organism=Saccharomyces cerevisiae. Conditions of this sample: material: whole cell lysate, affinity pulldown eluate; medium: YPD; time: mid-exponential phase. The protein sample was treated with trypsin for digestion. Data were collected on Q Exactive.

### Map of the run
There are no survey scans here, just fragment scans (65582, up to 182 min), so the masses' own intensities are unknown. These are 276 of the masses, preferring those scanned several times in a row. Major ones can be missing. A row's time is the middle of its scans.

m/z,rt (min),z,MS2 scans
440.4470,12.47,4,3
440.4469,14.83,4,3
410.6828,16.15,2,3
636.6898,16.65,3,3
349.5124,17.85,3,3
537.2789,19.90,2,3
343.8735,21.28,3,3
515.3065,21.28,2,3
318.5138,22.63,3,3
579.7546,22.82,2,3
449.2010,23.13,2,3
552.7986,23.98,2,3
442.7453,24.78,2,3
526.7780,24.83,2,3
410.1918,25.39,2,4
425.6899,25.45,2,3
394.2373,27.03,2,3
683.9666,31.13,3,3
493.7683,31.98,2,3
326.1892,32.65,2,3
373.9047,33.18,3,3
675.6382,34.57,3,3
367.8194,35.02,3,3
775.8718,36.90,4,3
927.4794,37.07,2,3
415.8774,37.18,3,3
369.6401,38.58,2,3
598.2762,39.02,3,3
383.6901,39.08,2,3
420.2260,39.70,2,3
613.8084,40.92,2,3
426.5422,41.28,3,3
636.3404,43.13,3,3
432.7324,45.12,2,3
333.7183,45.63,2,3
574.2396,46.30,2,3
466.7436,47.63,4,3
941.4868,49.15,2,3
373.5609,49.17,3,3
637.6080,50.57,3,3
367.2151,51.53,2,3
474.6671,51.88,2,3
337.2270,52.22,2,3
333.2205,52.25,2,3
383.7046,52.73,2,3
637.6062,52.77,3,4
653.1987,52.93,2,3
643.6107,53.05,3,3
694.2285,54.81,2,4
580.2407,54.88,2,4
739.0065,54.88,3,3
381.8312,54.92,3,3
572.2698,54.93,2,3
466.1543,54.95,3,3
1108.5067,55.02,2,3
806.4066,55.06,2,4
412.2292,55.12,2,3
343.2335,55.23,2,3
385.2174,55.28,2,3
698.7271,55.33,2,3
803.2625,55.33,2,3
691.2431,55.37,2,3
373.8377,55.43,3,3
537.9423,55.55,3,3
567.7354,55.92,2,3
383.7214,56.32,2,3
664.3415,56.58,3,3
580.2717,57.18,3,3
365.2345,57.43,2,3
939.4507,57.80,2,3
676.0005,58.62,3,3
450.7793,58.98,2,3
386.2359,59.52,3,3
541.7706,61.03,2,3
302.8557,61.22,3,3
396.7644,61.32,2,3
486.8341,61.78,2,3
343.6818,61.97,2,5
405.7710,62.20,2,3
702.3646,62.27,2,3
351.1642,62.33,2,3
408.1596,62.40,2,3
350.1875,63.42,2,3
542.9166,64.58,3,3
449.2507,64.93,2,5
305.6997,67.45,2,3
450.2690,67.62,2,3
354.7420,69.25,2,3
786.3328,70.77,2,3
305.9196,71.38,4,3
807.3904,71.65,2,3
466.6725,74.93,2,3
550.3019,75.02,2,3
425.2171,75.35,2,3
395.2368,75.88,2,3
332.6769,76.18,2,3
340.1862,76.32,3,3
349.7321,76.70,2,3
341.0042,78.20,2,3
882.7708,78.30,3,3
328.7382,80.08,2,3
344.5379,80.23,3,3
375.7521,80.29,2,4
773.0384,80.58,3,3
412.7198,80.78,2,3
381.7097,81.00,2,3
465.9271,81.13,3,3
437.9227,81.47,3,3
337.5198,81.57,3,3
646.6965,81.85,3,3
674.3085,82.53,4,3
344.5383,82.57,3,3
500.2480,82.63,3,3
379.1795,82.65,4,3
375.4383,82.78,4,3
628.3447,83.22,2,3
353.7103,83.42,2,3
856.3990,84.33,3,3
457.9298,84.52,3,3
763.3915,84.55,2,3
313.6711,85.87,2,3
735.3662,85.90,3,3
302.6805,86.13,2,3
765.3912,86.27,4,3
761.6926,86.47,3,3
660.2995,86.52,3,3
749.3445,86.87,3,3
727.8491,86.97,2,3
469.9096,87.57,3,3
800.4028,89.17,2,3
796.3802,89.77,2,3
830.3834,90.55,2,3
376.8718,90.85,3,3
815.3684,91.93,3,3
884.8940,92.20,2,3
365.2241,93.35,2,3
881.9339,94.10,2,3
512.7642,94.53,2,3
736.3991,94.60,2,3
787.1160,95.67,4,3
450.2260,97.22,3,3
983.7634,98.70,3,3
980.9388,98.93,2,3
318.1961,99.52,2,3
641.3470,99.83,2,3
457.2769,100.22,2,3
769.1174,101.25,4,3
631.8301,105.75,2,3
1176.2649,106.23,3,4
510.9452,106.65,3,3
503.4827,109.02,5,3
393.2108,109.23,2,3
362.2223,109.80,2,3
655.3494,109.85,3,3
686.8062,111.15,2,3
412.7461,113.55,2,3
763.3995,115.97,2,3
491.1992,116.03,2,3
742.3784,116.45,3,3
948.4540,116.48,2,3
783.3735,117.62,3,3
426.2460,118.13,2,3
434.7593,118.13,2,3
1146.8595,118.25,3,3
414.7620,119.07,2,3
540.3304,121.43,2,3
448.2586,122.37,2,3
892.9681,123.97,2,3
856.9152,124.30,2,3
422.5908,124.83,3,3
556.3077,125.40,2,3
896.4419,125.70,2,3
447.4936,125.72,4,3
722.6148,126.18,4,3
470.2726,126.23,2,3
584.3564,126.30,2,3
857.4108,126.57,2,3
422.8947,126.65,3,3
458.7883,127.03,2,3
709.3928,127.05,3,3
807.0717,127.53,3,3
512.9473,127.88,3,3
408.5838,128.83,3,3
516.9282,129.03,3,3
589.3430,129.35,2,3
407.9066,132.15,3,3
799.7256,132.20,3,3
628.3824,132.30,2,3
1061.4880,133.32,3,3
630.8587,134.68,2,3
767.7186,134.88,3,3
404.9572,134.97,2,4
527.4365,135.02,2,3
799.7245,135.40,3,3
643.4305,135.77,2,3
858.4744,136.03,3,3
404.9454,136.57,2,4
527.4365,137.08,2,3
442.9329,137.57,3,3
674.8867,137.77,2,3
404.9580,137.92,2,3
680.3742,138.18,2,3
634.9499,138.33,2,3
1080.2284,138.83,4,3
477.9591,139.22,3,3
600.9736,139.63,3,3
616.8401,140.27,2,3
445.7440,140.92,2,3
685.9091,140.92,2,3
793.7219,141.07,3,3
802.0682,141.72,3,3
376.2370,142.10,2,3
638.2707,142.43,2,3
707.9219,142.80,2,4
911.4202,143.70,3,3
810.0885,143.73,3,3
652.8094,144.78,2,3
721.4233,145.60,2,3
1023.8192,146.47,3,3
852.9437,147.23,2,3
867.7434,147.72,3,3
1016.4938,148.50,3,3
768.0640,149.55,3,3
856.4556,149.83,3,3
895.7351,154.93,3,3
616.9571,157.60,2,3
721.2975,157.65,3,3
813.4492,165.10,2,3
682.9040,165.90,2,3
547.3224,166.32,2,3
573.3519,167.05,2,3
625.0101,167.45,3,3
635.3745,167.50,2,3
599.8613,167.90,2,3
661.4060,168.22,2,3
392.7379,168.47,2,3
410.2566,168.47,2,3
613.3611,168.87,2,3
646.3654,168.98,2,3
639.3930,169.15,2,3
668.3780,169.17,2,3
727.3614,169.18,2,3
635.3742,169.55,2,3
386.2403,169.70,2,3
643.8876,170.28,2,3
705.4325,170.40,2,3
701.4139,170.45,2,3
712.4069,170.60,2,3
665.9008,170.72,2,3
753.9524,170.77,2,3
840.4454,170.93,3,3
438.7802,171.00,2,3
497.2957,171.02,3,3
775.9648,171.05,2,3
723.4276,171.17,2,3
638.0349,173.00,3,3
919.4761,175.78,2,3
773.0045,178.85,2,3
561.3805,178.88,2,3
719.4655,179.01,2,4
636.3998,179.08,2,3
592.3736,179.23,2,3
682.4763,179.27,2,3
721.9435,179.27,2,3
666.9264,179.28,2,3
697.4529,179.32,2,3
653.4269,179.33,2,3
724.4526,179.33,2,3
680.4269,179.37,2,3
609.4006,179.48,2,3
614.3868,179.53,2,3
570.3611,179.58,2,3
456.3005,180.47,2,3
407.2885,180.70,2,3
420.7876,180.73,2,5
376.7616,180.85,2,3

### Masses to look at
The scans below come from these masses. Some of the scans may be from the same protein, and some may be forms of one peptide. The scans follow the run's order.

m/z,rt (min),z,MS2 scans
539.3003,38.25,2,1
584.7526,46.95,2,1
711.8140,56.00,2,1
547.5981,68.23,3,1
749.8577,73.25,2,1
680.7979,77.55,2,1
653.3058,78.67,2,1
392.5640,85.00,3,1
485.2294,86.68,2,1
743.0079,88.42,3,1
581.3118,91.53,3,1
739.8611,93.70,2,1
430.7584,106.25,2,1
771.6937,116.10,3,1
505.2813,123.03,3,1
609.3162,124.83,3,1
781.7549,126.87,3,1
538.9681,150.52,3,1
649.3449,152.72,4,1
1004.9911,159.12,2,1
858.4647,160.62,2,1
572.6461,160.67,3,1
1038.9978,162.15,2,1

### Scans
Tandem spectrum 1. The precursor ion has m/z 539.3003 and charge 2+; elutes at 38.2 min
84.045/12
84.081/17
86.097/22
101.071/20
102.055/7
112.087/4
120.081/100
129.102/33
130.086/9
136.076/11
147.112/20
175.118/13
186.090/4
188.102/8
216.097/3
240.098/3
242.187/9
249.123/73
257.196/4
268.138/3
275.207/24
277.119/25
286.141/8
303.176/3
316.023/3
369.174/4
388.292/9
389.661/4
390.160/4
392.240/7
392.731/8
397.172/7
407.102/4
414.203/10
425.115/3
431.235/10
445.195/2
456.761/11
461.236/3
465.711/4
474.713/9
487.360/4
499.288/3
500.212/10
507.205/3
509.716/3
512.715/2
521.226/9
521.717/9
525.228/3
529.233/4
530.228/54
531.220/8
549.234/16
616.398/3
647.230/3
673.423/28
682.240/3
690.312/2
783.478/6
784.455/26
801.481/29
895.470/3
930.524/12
What each peak is: 147.112 y1 +K, 275.207 y2 +K, 388.292 y3 +I, 487.360 y4 +V, 616.398 y5 +E, 673.423 y6 +G, 801.481 y7 +Q, 930.524 y8 +E, 277.119 b2 +FE, 690.312 b6, 129.102 y1-H2O, 130.086 y1-NH3, 257.196 y2-H2O, 783.478 y7-H2O, 784.455 y7-NH3, 392.240 y7-H2O++, 392.731 y7-NH3++, 456.761 y8-H2O++, 249.123 a2, 242.187 internal-IK, 286.141 internal-GEV, 84.045 immonium E-H2O, 84.081 immonium K-NH3, 86.097 immonium L/I, 101.071 immonium Q, 102.055 immonium E, 120.081 immonium F
ID: FEQGEVIKK, 99%
From: Damage-control phosphatase YMR027W (YMR027W, Q04371)

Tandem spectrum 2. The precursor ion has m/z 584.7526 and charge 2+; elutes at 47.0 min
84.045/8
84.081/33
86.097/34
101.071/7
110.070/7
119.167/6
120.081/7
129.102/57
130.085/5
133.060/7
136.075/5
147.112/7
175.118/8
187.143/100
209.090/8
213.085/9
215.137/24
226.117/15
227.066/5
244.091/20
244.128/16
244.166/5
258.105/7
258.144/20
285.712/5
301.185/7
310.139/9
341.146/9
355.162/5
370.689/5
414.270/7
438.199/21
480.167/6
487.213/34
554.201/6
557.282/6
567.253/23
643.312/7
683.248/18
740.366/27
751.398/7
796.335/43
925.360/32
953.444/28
What each peak is: 175.118 y1 +R, 554.201 y4 +TC[Methylthio]E, 683.248 y5 +E, 796.335 y6 +L, 925.360 y7 +E, 244.128 b2 +DK, 226.117 b2-H2O, 355.162 b3-H2O, 84.045 immonium E-H2O, 84.081 immonium K-NH3, 86.097 immonium L/I
ID: DKELETC[Methylthio]ER, 99%
From: Phosphoribosylaminoimidazole carboxylase (ADE2, P21264)

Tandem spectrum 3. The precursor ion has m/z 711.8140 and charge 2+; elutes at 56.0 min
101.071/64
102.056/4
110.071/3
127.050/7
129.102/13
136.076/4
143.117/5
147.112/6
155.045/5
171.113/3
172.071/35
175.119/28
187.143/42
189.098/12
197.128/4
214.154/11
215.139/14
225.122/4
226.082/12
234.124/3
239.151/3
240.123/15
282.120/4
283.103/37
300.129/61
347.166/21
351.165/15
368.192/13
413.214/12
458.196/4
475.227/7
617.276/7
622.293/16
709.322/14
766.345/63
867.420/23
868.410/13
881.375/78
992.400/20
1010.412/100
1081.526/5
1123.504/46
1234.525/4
What each peak is: 175.119 y1 +R, 347.166 y3 +GD, 475.227 y4 +Q, 622.293 y5 +F, 709.322 y6 +S, 766.345 y7 +G, 881.375 y8 +D, 1010.412 y9 +E, 1123.504 y10 +L, 172.071 b2 +GN, 300.129 b3 +Q, 413.214 b4 +L, 458.196 y4-NH3, 992.400 y9-H2O, 1234.525 y11-NH3, 617.276 y11-H2O++, 155.045 b2-NH3, 282.120 b3-H2O, 283.103 b3-NH3, 101.071 immonium Q, 102.056 immonium E
ID: GNQLEDGSFQGDR, 99%
From: Geranylgeranyl transferase type-2 subunit beta (BET2, P20133)

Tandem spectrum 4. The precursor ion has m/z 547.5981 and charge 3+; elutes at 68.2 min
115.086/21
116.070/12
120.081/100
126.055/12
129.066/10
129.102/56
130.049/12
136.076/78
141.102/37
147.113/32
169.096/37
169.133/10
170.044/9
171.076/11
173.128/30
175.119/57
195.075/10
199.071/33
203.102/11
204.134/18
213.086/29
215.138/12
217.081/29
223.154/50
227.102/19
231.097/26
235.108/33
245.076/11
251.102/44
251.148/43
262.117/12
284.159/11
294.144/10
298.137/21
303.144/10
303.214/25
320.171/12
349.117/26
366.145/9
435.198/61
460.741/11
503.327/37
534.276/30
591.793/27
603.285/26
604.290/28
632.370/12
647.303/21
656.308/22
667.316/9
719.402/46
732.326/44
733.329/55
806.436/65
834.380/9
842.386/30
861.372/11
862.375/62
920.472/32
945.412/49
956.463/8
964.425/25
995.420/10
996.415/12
What each peak is: 175.119 y1 +R, 303.214 y2 +K, 503.327 y4 +SI, 632.370 y5 +E, 719.402 y6 +S, 806.436 y7 +S, 920.472 y8 +N, 460.741 y8++, 534.276 y9++ +F, 591.793 y10++ +D, 656.308 y11++ +E, 217.081 b2 +ES, 647.303 y11-H2O++, 199.071 b2-H2O, 120.081 immonium F
ID: ESIEDFNSSESIKR, 99%
From: PAN2-PAN3 deadenylation complex catalytic subunit PAN2 (PAN2, P53010)

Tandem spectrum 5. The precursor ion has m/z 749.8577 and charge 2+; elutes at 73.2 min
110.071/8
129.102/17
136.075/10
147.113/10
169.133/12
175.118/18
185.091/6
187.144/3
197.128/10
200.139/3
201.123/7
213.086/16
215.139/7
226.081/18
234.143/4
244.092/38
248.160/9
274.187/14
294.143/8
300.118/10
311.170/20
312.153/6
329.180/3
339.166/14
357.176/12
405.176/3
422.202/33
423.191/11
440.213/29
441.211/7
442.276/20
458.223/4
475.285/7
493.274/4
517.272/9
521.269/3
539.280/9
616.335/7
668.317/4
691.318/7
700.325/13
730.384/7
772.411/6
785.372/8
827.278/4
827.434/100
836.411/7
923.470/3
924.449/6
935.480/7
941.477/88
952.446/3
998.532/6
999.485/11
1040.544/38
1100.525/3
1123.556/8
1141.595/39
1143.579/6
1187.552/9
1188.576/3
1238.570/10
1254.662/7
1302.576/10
What each peak is: 147.113 y1 +K, 248.160 y2 +T, 475.285 y5 +GGL, 836.411 y8 +DM[Oxidation]V, 999.485 y9 +Y, 1100.525 y10 +T, 1187.552 y11 +S, 1302.576 y12 +D, 700.325 y13++ +P, 197.128 b2 +VP, 312.153 b3 +D, 129.102 y1-H2O, 772.411 y8-CH4SO, 935.480 y9-CH4SO, 1123.556 y11-CH4SO, 668.317 y13-CH4SO++, 691.318 y13-H2O++, 294.143 b3-H2O, 169.133 a2, 136.075 immonium Y
ID: VPDSTYDM[Oxidation]VGGLTK, 99%
From: 26S proteasome regulatory subunit 8 homolog (RPT6, Q01939)

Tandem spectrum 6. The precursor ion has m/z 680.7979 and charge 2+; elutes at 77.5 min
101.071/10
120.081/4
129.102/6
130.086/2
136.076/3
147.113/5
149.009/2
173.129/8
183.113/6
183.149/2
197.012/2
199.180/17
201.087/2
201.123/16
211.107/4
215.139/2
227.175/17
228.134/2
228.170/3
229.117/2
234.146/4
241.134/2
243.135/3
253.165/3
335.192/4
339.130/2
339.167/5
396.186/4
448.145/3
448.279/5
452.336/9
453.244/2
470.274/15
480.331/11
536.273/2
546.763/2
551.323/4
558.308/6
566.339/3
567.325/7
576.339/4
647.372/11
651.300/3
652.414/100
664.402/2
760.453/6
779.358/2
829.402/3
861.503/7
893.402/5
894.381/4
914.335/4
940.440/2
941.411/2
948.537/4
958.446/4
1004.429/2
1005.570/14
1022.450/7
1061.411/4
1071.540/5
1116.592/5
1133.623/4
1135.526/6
What each peak is: 147.113 y1 +K, 914.335 y8, 1061.411 y9 +F, 201.123 b2 +SI, 129.102 y1-H2O, 130.086 y1-NH3, 183.113 b2-H2O, 173.129 a2, 120.081 immonium F
ID: SIVFTNDSSC[Methylthio]NK, 90%
From: Transcriptional regulatory protein UME1 (UME1, Q03010)

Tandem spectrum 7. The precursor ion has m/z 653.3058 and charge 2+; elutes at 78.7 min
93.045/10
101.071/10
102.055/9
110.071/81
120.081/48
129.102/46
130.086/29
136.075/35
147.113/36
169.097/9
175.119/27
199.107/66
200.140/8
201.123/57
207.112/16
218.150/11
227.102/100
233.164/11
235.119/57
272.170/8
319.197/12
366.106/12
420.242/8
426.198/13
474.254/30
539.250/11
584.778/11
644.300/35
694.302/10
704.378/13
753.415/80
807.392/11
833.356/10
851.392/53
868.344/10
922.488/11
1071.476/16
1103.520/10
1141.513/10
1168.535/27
What each peak is: 147.113 y1 +K, 218.150 y2 +A, 319.197 y3 +T, 420.242 y4 +T, 922.488 y9, 584.778 y11++ +PC[Methylthio], 235.119 b2 +HP, 129.102 y1-H2O, 130.086 y1-NH3, 200.140 y2-H2O, 201.123 y2-NH3, 474.254 y5-NH3, 366.106 b3-H2O, 644.300 prec-H2O++, 110.071 immonium H, 120.081 immonium F
ID: HPC[Methylthio]FNLGATTAK, 99%
From: DNA mismatch repair protein MSH6 (MSH6, Q03834)

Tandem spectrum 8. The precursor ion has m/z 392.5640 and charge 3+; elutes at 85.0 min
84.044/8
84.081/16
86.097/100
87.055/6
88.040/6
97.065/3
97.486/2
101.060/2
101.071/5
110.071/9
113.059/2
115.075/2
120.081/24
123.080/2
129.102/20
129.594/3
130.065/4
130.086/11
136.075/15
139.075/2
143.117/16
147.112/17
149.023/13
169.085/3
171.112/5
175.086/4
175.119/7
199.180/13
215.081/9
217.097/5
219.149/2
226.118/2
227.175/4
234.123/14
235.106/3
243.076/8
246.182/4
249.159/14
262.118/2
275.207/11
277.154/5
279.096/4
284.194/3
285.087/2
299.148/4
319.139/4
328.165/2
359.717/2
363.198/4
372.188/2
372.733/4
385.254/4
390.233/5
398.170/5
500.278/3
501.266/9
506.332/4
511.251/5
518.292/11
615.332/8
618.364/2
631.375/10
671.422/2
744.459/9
What each peak is: 147.112 y1 +K, 275.207 y2 +K, 390.233 y3 +D, 518.292 y4 +Q, 631.375 y5 +I, 744.459 y6 +L, 372.733 y6++, 262.118 b2 +NF, 319.139 b3 +G, 129.102 y1-H2O, 130.086 y1-NH3, 129.594 y2-NH3++, 500.278 y4-H2O, 501.266 y4-NH3, 87.055 a1, 234.123 a2, 143.117 internal-GI-CO, 171.112 internal-GI, 199.180 internal-IL-CO, 227.175 internal-IL, 284.194 internal-GIL, 372.188 internal-QDK, 84.044 immonium Q-NH3, 84.081 immonium K-NH3, 86.097 immonium L/I, 88.040 immonium D, 101.071 immonium Q, 120.081 immonium F
ID: NFGILIQDKK, 99%
From: Nucleoporin NIC96 (NIC96, P34077)

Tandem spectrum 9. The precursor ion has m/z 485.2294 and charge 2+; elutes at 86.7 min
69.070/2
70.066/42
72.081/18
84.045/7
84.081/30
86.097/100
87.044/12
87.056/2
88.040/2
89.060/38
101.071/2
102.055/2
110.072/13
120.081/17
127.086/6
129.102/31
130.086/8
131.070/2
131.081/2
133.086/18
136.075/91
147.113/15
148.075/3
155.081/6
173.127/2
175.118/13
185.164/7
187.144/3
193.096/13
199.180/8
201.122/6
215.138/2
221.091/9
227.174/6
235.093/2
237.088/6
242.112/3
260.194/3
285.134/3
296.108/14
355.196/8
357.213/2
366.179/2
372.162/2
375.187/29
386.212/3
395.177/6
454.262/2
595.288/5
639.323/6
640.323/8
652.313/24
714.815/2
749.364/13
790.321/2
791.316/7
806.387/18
What each peak is: 147.113 y1 +K, 296.108 y2 +C[Methylthio], 395.177 y3 +V, 595.288 y5 +SL, 652.313 y6 +G, 749.364 y7 +P, 375.187 y7++, 806.387 y8 +G, 221.091 b2 +YG, 129.102 y1-H2O, 130.086 y1-NH3, 366.179 y7-H2O++, 193.096 a2, 127.086 internal-GP-CO, 155.081 internal-GP, 173.127 internal-SL-CO, 201.122 internal-SL, 242.112 internal-PGS, 355.196 internal-PGSL, 357.213 internal-GSLV, 454.262 internal-PGSLV, 70.066 immonium P, 72.081 immonium V, 84.081 immonium K-NH3, 86.097 immonium L/I, 136.075 immonium Y
ID: YGPGSLVC[Methylthio]K, 99%
From: Essential for maintenance of the cell wall protein 1 (EMW1, P42842)

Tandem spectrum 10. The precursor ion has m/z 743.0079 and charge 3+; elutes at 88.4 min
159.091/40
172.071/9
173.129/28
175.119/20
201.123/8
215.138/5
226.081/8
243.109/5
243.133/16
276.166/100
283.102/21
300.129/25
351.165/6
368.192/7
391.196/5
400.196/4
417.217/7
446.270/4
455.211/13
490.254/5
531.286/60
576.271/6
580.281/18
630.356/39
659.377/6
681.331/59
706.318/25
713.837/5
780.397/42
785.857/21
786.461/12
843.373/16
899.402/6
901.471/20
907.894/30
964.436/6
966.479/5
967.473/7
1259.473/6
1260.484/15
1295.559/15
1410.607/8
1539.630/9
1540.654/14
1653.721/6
Against scan 3, this peptide measures about 804.39 Da heavier. Shared peaks include that scan's b2, b3 and y1.
What each peak is: 175.119 y1 +R, 276.166 y2 +T, 391.196 y3 +D, 490.254 y4 +V, 576.271 y10++, 713.837 y12++ +FQ, 785.857 y14++ +GS, 843.373 y15++ +D, 907.894 y16++ +E, 964.436 y17++ +L, 172.071 b2 +GN, 300.129 b3 +Q, 283.102 b3-NH3
ID: GNQLEDGSFQGDRFGEVDTR, 99%
From: Geranylgeranyl transferase type-2 subunit beta (BET2, P20133)
Another precursor seems to contribute: TVQEHNTANDC[Methylthio]WVTYQNR [z=3] - 201.123 b2, 417.217 y3, 580.281 y4, 681.331 y5, 780.397 y6, 966.479 y7, 1259.473 b11

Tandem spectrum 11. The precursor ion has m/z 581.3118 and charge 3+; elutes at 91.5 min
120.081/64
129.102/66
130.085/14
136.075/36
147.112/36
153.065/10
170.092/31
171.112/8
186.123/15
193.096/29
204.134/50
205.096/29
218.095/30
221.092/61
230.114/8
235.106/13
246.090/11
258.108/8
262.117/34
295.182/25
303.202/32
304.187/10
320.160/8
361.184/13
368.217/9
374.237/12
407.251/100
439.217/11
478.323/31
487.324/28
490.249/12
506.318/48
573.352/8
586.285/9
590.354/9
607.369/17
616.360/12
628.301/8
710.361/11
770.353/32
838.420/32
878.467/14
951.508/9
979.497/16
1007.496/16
What each peak is: 147.112 y1 +K, 204.134 y2 +G, 303.202 y3 +V, 374.237 y4 +A, 487.324 y5 +L, 616.360 y6 +E, 878.467 y8 +DF, 1007.496 y9 +E, 407.251 b3 +RIH, 506.318 b4 +V, 607.369 b5 +T, 304.187 b5++, 368.217 b6++ +Q, 979.497 b8 +ED, 490.249 b8++, 628.301 b10++ +FE, 129.102 y1-H2O, 130.085 y1-NH3, 186.123 y2-H2O, 295.182 b5-H2O++, 478.323 a4, 171.112 internal-AV, 230.114 internal-TQ, 258.108 internal-QE, 120.081 immonium F
ID: RIHVTQEDFELAVGK, 99%
From: 26S proteasome regulatory subunit 8 homolog (RPT6, Q01939)

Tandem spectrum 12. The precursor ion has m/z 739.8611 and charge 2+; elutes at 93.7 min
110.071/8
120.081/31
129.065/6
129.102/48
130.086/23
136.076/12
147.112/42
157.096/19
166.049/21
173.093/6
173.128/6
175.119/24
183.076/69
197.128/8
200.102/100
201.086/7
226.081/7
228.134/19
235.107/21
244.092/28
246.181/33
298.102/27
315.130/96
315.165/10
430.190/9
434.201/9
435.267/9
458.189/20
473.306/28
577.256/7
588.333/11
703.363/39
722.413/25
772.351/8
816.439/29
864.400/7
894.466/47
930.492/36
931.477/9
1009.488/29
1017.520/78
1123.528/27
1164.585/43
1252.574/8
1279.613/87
What each peak is: 147.112 y1 +K, 246.181 y2 +V, 473.306 y4 +NI, 588.333 y5 +D, 703.363 y6 +D, 816.439 y7 +L, 930.492 y8 +N, 1017.520 y9 +S, 1164.585 y10 +F, 1279.613 y11 +D, 200.102 b2 +AQ, 315.130 b3 +D, 129.102 y1-H2O, 130.086 y1-NH3, 183.076 b2-NH3, 298.102 b3-NH3, 228.134 internal-NL, 235.107 internal-FS, 244.092 internal-QD, 315.165 internal-SNL, 430.190 internal-SNLD, 458.189 internal-NLDD, 120.081 immonium F
ID: AQDFSNLDDNIVK, 99%
From: Nucleoporin NIC96 (NIC96, P34077)

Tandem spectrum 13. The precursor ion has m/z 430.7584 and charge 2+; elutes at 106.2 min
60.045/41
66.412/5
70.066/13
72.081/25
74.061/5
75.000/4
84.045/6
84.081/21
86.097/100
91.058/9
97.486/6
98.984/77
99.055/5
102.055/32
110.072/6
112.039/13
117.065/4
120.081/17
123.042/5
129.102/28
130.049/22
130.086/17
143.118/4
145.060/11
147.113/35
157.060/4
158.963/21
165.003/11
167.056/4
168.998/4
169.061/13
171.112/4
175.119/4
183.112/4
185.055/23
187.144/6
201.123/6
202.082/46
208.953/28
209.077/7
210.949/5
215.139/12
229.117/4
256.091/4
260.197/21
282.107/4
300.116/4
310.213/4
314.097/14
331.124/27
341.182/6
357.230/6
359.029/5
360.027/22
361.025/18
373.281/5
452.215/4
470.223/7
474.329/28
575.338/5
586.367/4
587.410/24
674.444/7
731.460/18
What each peak is: 147.113 y1 +K, 260.197 y2 +L, 373.281 y3 +L, 474.329 y4 +T, 587.410 y5 +L, 674.444 y6 +S, 731.460 y7 +G, 130.049 b1 +[Acetyl]-S, 129.102 y1-H2O, 130.086 y1-NH3, 357.230 y7-H2O++, 169.061 b2-H2O, 256.091 b3-H2O, 470.223 b5-H2O, 102.055 a1, 60.045 immonium S, 74.061 immonium T, 84.081 immonium K-NH3, 86.097 immonium L/I
ID: [Acetyl]-SGSLTLLK, 99%
From: Geranylgeranyl transferase type-2 subunit beta (BET2, P20133)

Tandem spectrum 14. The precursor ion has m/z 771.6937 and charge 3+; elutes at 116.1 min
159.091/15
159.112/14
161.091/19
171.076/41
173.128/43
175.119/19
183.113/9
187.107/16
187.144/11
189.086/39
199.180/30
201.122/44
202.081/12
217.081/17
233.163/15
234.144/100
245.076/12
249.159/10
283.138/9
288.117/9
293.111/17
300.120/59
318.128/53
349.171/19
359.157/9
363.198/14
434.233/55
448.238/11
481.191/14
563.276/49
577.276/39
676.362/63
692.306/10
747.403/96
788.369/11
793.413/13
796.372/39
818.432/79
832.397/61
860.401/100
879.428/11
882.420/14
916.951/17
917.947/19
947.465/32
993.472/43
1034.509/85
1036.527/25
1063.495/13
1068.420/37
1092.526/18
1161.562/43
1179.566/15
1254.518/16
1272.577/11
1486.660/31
What each peak is: 234.144 y2 +SK, 349.171 y3 +D, 448.238 y4 +V, 577.276 y5 +E, 692.306 y6 +D, 796.372 y14++, 860.401 y16++ +GA, 916.951 y17++ +L, 189.086 b2 +TS, 318.128 b3 +E, 481.191 b4 +Y, 171.076 b2-H2O, 300.120 b3-H2O, 161.091 a2
ID: TSEYLGAPSC[Methylthio]RPTIVDEVDSK, 99%
From: DNA mismatch repair protein MSH6 (MSH6, Q03834)

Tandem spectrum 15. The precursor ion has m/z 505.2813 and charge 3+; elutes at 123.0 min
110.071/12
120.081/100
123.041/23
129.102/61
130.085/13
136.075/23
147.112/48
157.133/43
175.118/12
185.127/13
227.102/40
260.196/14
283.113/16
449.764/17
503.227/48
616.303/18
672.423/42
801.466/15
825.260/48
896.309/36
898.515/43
What each peak is: 147.112 y1 +K, 260.196 y2 +L, 672.423 y6, 801.466 y7 +E, 898.515 y8 +P, 449.764 y8++, 503.227 b4, 616.303 b5 +I, 129.102 y1-H2O, 130.085 y1-NH3
ID: NKEMIPEALEVLK, 99%
From: Phosphoribosylaminoimidazole carboxylase (ADE2, P21264)

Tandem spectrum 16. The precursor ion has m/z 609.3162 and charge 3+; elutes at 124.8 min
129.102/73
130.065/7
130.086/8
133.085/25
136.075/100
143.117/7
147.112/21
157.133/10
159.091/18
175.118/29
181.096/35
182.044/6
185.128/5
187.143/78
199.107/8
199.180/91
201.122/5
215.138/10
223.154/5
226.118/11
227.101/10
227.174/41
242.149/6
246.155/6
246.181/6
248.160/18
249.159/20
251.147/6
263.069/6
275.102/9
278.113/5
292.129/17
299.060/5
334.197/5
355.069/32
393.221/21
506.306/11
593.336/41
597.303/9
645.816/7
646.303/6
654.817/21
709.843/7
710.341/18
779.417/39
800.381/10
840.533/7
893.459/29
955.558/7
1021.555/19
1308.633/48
What each peak is: 175.118 y1 +R, 246.155 y2 +A, 393.221 y3 +F, 506.306 y4 +I, 593.336 y5 +S, 779.417 y6 +W, 893.459 y7 +N, 1021.555 y8 +K, 597.303 y10++ +GD, 1308.633 y11 +N[Deamidated], 654.817 y11++, 800.381 y13++ +YQ, 227.174 b2 +IL, 645.816 y11-H2O++, 646.303 y11-NH3++, 709.843 y12-H2O++, 199.180 a2, 201.122 internal-SI, 292.129 internal-YQ, 136.075 immonium Y, 159.091 immonium W
ID: ILYQN[Deamidated]GDKNWSIFAR, 90%
From: Essential for maintenance of the cell wall protein 1 (EMW1, P42842)

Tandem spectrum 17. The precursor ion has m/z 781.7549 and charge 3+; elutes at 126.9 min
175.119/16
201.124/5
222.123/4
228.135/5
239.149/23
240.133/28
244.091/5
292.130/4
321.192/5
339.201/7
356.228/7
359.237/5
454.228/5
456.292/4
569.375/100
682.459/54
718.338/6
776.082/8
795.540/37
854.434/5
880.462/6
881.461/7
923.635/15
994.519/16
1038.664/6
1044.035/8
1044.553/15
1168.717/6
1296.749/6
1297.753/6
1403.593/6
What each peak is: 175.119 y1 +R, 359.237 y3 +AL, 569.375 y5 +PL, 682.459 y6 +L, 795.540 y7 +L, 923.635 y8 +K, 1038.664 y9 +D, 1296.749 y11 +EE, 880.462 y15++, 994.519 y17++ +DL, 356.228 b3 +QKV, 239.149 b2-H2O, 240.133 b2-NH3, 339.201 b3-NH3, 454.228 b4-NH3, 1403.593 b12-NH3, 776.082 prec-NH3+++, 228.135 internal-LN, 244.091 internal-NE, 1297.753 y11 isotope
ID: QKVDLNEGYEEDKLLPLALR, 99%
From: Essential for maintenance of the cell wall protein 1 (EMW1, P42842)

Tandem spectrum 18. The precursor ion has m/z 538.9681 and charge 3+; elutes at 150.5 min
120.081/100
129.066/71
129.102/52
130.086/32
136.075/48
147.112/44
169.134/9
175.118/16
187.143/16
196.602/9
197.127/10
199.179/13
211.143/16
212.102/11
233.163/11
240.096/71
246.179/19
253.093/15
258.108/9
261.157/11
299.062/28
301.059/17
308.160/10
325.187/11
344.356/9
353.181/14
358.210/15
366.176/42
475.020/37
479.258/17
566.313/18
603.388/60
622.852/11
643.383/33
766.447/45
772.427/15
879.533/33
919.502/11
What each peak is: 147.112 y1 +K, 246.179 y2 +V, 197.127 y3++ +F, 603.388 y5 +PL, 766.447 y6 +Y, 879.533 y7 +L, 566.313 y9++ +DH, 622.852 y10++ +L, 258.108 b2 +EQ, 129.102 y1-H2O, 130.086 y1-NH3, 240.096 b2-H2O, 353.181 b3-H2O, 211.143 internal-PL, 233.163 internal-LF-CO, 253.093 internal-DH, 261.157 internal-LF, 358.210 internal-PLF, 366.176 internal-LDH, 479.258 internal-ILDH, 120.081 immonium F, 136.075 immonium Y
ID: EQILDHLYPLFVK, 99%
From: Putative transcription factor PHD1 (PHD1, P36093)

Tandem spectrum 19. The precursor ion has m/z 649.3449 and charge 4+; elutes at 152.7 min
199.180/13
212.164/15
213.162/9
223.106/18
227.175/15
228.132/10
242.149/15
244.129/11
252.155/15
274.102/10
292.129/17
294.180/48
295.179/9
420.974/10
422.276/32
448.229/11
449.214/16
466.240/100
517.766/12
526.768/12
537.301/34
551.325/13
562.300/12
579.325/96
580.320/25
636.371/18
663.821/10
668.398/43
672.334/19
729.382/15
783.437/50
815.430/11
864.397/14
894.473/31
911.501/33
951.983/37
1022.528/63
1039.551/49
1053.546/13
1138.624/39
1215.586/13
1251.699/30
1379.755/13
What each peak is: 294.180 y2 +FK, 422.276 y3 +K, 537.301 y4 +D, 636.371 y5 +V, 783.437 y6 +F, 911.501 y7 +Q, 1039.551 y8 +Q, 1138.624 y9 +V, 1251.699 y10 +L, 1379.755 y11 +Q, 815.430 y13++ +SY, 951.983 y16++ +SGE, 466.240 b4, 579.325 b5 +I, 526.768 b10++, 1215.586 b11 +Y, 672.334 b12++ +Q, 894.473 y7-NH3, 1022.528 y8-NH3, 448.229 b4-H2O, 449.214 b4-NH3, 562.300 b5-NH3, 517.766 b10-H2O++, 663.821 b12-NH3++, 551.325 a5, 199.180 internal-II-CO, 227.175 internal-II, 228.132 internal-VQ, 242.149 internal-QL, 244.129 internal-DK, 274.102 internal-SGE, 292.129 internal-YQ
ID: KAEHIISGESYQLVQQFVDKFK, 99%
From: Essential for maintenance of the cell wall protein 1 (EMW1, P42842)

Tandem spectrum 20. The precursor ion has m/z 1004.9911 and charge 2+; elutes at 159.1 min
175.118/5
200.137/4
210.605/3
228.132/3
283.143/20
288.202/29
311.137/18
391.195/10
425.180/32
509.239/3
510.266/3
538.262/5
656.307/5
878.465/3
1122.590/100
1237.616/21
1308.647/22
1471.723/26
What each peak is: 175.118 y1 +R, 288.202 y2 +L, 878.465 y7, 1122.590 y9 +PF, 1237.616 y10 +D, 1308.647 y11 +A, 1471.723 y12 +Y, 311.137 b2 +FY, 425.180 b3 +N, 538.262 b4 +L, 283.143 a2, 510.266 a4, 200.137 internal-NL-CO, 228.132 internal-NL, 391.195 internal-YNL
ID: FYNLYADPFVNVYDLR, 99%
From: PAN2-PAN3 deadenylation complex catalytic subunit PAN2 (PAN2, P53010)

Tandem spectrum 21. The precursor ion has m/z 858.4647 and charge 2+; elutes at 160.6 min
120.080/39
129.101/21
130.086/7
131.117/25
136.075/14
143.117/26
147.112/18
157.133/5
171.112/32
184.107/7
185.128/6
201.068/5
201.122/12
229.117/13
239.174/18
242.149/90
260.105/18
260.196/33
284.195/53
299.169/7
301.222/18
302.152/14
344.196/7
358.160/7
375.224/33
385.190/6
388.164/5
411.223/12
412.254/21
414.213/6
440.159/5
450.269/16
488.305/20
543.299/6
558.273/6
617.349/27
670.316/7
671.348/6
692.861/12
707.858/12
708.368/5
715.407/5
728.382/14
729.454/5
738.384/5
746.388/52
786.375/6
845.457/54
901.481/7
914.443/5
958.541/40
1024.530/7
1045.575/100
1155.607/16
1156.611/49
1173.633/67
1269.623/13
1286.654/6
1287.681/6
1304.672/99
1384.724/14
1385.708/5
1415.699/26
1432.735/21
What each peak is: 147.112 y1 +K, 260.196 y2 +L, 375.224 y3 +D, 488.305 y4 +L, 617.349 y5 +E, 746.388 y6 +E, 845.457 y7 +V, 958.541 y8 +L, 1045.575 y9 +S, 1173.633 y10 +Q, 1304.672 y11 +M, 1432.735 y12 +Q, 171.112 b2 +GL, 284.195 b3 +L, 412.254 b4 +Q, 543.299 b5 +M, 671.348 b6 +Q, 129.101 y1-H2O, 130.086 y1-NH3, 728.382 y6-H2O, 1155.607 y10-H2O, 1156.611 y10-NH3, 1286.654 y11-H2O, 1415.699 y12-NH3, 707.858 y12-H2O++, 143.117 a2, 201.122 internal-SL, 229.117 internal-VE, 242.149 internal-LQ, 260.105 internal-QM, 358.160 internal-VEE, 388.164 internal-QMQ
ID: GLLQMQSLVEELDLK, 99%
From: Essential for maintenance of the cell wall protein 1 (EMW1, P42842)

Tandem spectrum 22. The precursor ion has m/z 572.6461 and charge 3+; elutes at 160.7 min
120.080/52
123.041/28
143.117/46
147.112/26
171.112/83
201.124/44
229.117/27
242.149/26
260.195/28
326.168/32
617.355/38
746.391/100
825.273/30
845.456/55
The same neutral mass as scan 21, in a different charge state and at about the same time. Recurring here: scan 21's b2, y1, y2, y5, y6 and y7.
What each peak is: 147.112 y1 +K, 260.195 y2 +L, 617.355 y5 +ELD, 746.391 y6 +E, 845.456 y7 +V, 171.112 b2 +GL, 143.117 a2, 201.124 internal-SL, 229.117 internal-VE, 242.149 internal-LQ
ID: GLLQMQSLVEELDLK, 90%
From: Essential for maintenance of the cell wall protein 1 (EMW1, P42842)

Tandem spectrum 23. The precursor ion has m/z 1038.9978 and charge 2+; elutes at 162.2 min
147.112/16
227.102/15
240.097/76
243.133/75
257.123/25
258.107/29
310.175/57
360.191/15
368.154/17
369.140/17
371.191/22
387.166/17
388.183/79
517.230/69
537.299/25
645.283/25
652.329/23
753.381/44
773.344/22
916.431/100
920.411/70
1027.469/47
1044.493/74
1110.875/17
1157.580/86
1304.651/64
What each peak is: 147.112 y1 +K, 310.175 y2 +Y, 537.299 y4 +NL, 652.329 y5 +D, 753.381 y6 +T, 916.431 y7 +Y, 1044.493 y8 +Q, 1157.580 y9 +L, 1304.651 y10 +F, 388.183 b3 +[Gln->pyro-Glu]-QYL, 517.230 b4 +E, 645.283 b5 +Q, 773.344 b6 +Q, 920.411 b7 +F, 1027.469 y8-NH3, 360.191 a3, 240.097 internal-EQ-H2O, 243.133 internal-LE, 257.123 internal-QQ, 258.107 internal-EQ, 371.191 internal-LEQ
ID: [Gln->pyro-Glu]-QYLEQQFLQYTDNLYK, 99%
From: Nucleoporin NIC96 (NIC96, P34077)

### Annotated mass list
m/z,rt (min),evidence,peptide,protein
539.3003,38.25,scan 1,FEQGEVIKK,YMR027W
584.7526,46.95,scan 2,DKELETC[Methylthio]ER,ADE2
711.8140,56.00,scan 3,GNQLEDGSFQGDR,BET2
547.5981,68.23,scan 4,ESIEDFNSSESIKR,PAN2
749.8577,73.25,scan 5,VPDSTYDM[Oxidation]VGGLTK,RPT6
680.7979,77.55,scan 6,SIVFTNDSSC[Methylthio]NK,UME1
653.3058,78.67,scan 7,HPC[Methylthio]FNLGATTAK,MSH6
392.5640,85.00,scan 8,NFGILIQDKK,NIC96
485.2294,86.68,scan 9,YGPGSLVC[Methylthio]K,EMW1
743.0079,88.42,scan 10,GNQLEDGSFQGDRFGEVDTR,BET2
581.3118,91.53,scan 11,RIHVTQEDFELAVGK,RPT6
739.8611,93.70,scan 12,AQDFSNLDDNIVK,NIC96
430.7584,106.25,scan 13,[Acetyl]-SGSLTLLK,BET2
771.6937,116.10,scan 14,TSEYLGAPSC[Methylthio]RPTIVDEVDSK,MSH6
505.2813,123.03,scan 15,NKEMIPEALEVLK,ADE2
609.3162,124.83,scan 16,ILYQN[Deamidated]GDKNWSIFAR,EMW1
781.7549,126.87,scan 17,QKVDLNEGYEEDKLLPLALR,EMW1
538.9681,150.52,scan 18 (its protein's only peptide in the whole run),EQILDHLYPLFVK,PHD1 (rests on one peptide)
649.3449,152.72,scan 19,KAEHIISGESYQLVQQFVDKFK,EMW1
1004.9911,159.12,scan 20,FYNLYADPFVNVYDLR,PAN2
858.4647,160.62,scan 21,GLLQMQSLVEELDLK,EMW1
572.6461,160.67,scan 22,GLLQMQSLVEELDLK,EMW1
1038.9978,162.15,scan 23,[Gln->pyro-Glu]-QYLEQQFLQYTDNLYK,NIC96

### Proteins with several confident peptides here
- Scans 2 and 15: 2 peptides of Phosphoribosylaminoimidazole carboxylase (ADE2, P21264). These scans cover residues 164-176 and 329-337 of its 571 residues.
- Scans 3, 10 and 13: 3 peptides of Geranylgeranyl transferase type-2 subunit beta (BET2, P20133). These scans cover residues 2-9 and 118-137 of its 325 residues.
- Scans 4 and 20: 2 peptides of PAN2-PAN3 deadenylation complex catalytic subunit PAN2 (PAN2, P53010). These scans cover residues 221-236 and 603-616 of its 1115 residues.
- Scans 5 and 11: 2 peptides of 26S proteasome regulatory subunit 8 homolog (RPT6, Q01939). These scans cover residues 142-155 and 374-388 of its 405 residues.
- Scans 7 and 14: 2 peptides of DNA mismatch repair protein MSH6 (MSH6, Q03834). These scans cover residues 914-934 and 950-961 of its 1242 residues.
- Scans 8, 12 and 23: 3 peptides of Nucleoporin NIC96 (NIC96, P34077). These scans cover residues 158-167, 276-291 and 757-769 of its 839 residues.
- Scans 9, 16, 17, 19, 21 and 22: 5 peptides of Essential for maintenance of the cell wall protein 1 (EMW1, P42842). These scans cover residues 30-51, 358-377, 433-447, 466-480 and 859-867 of its 904 residues.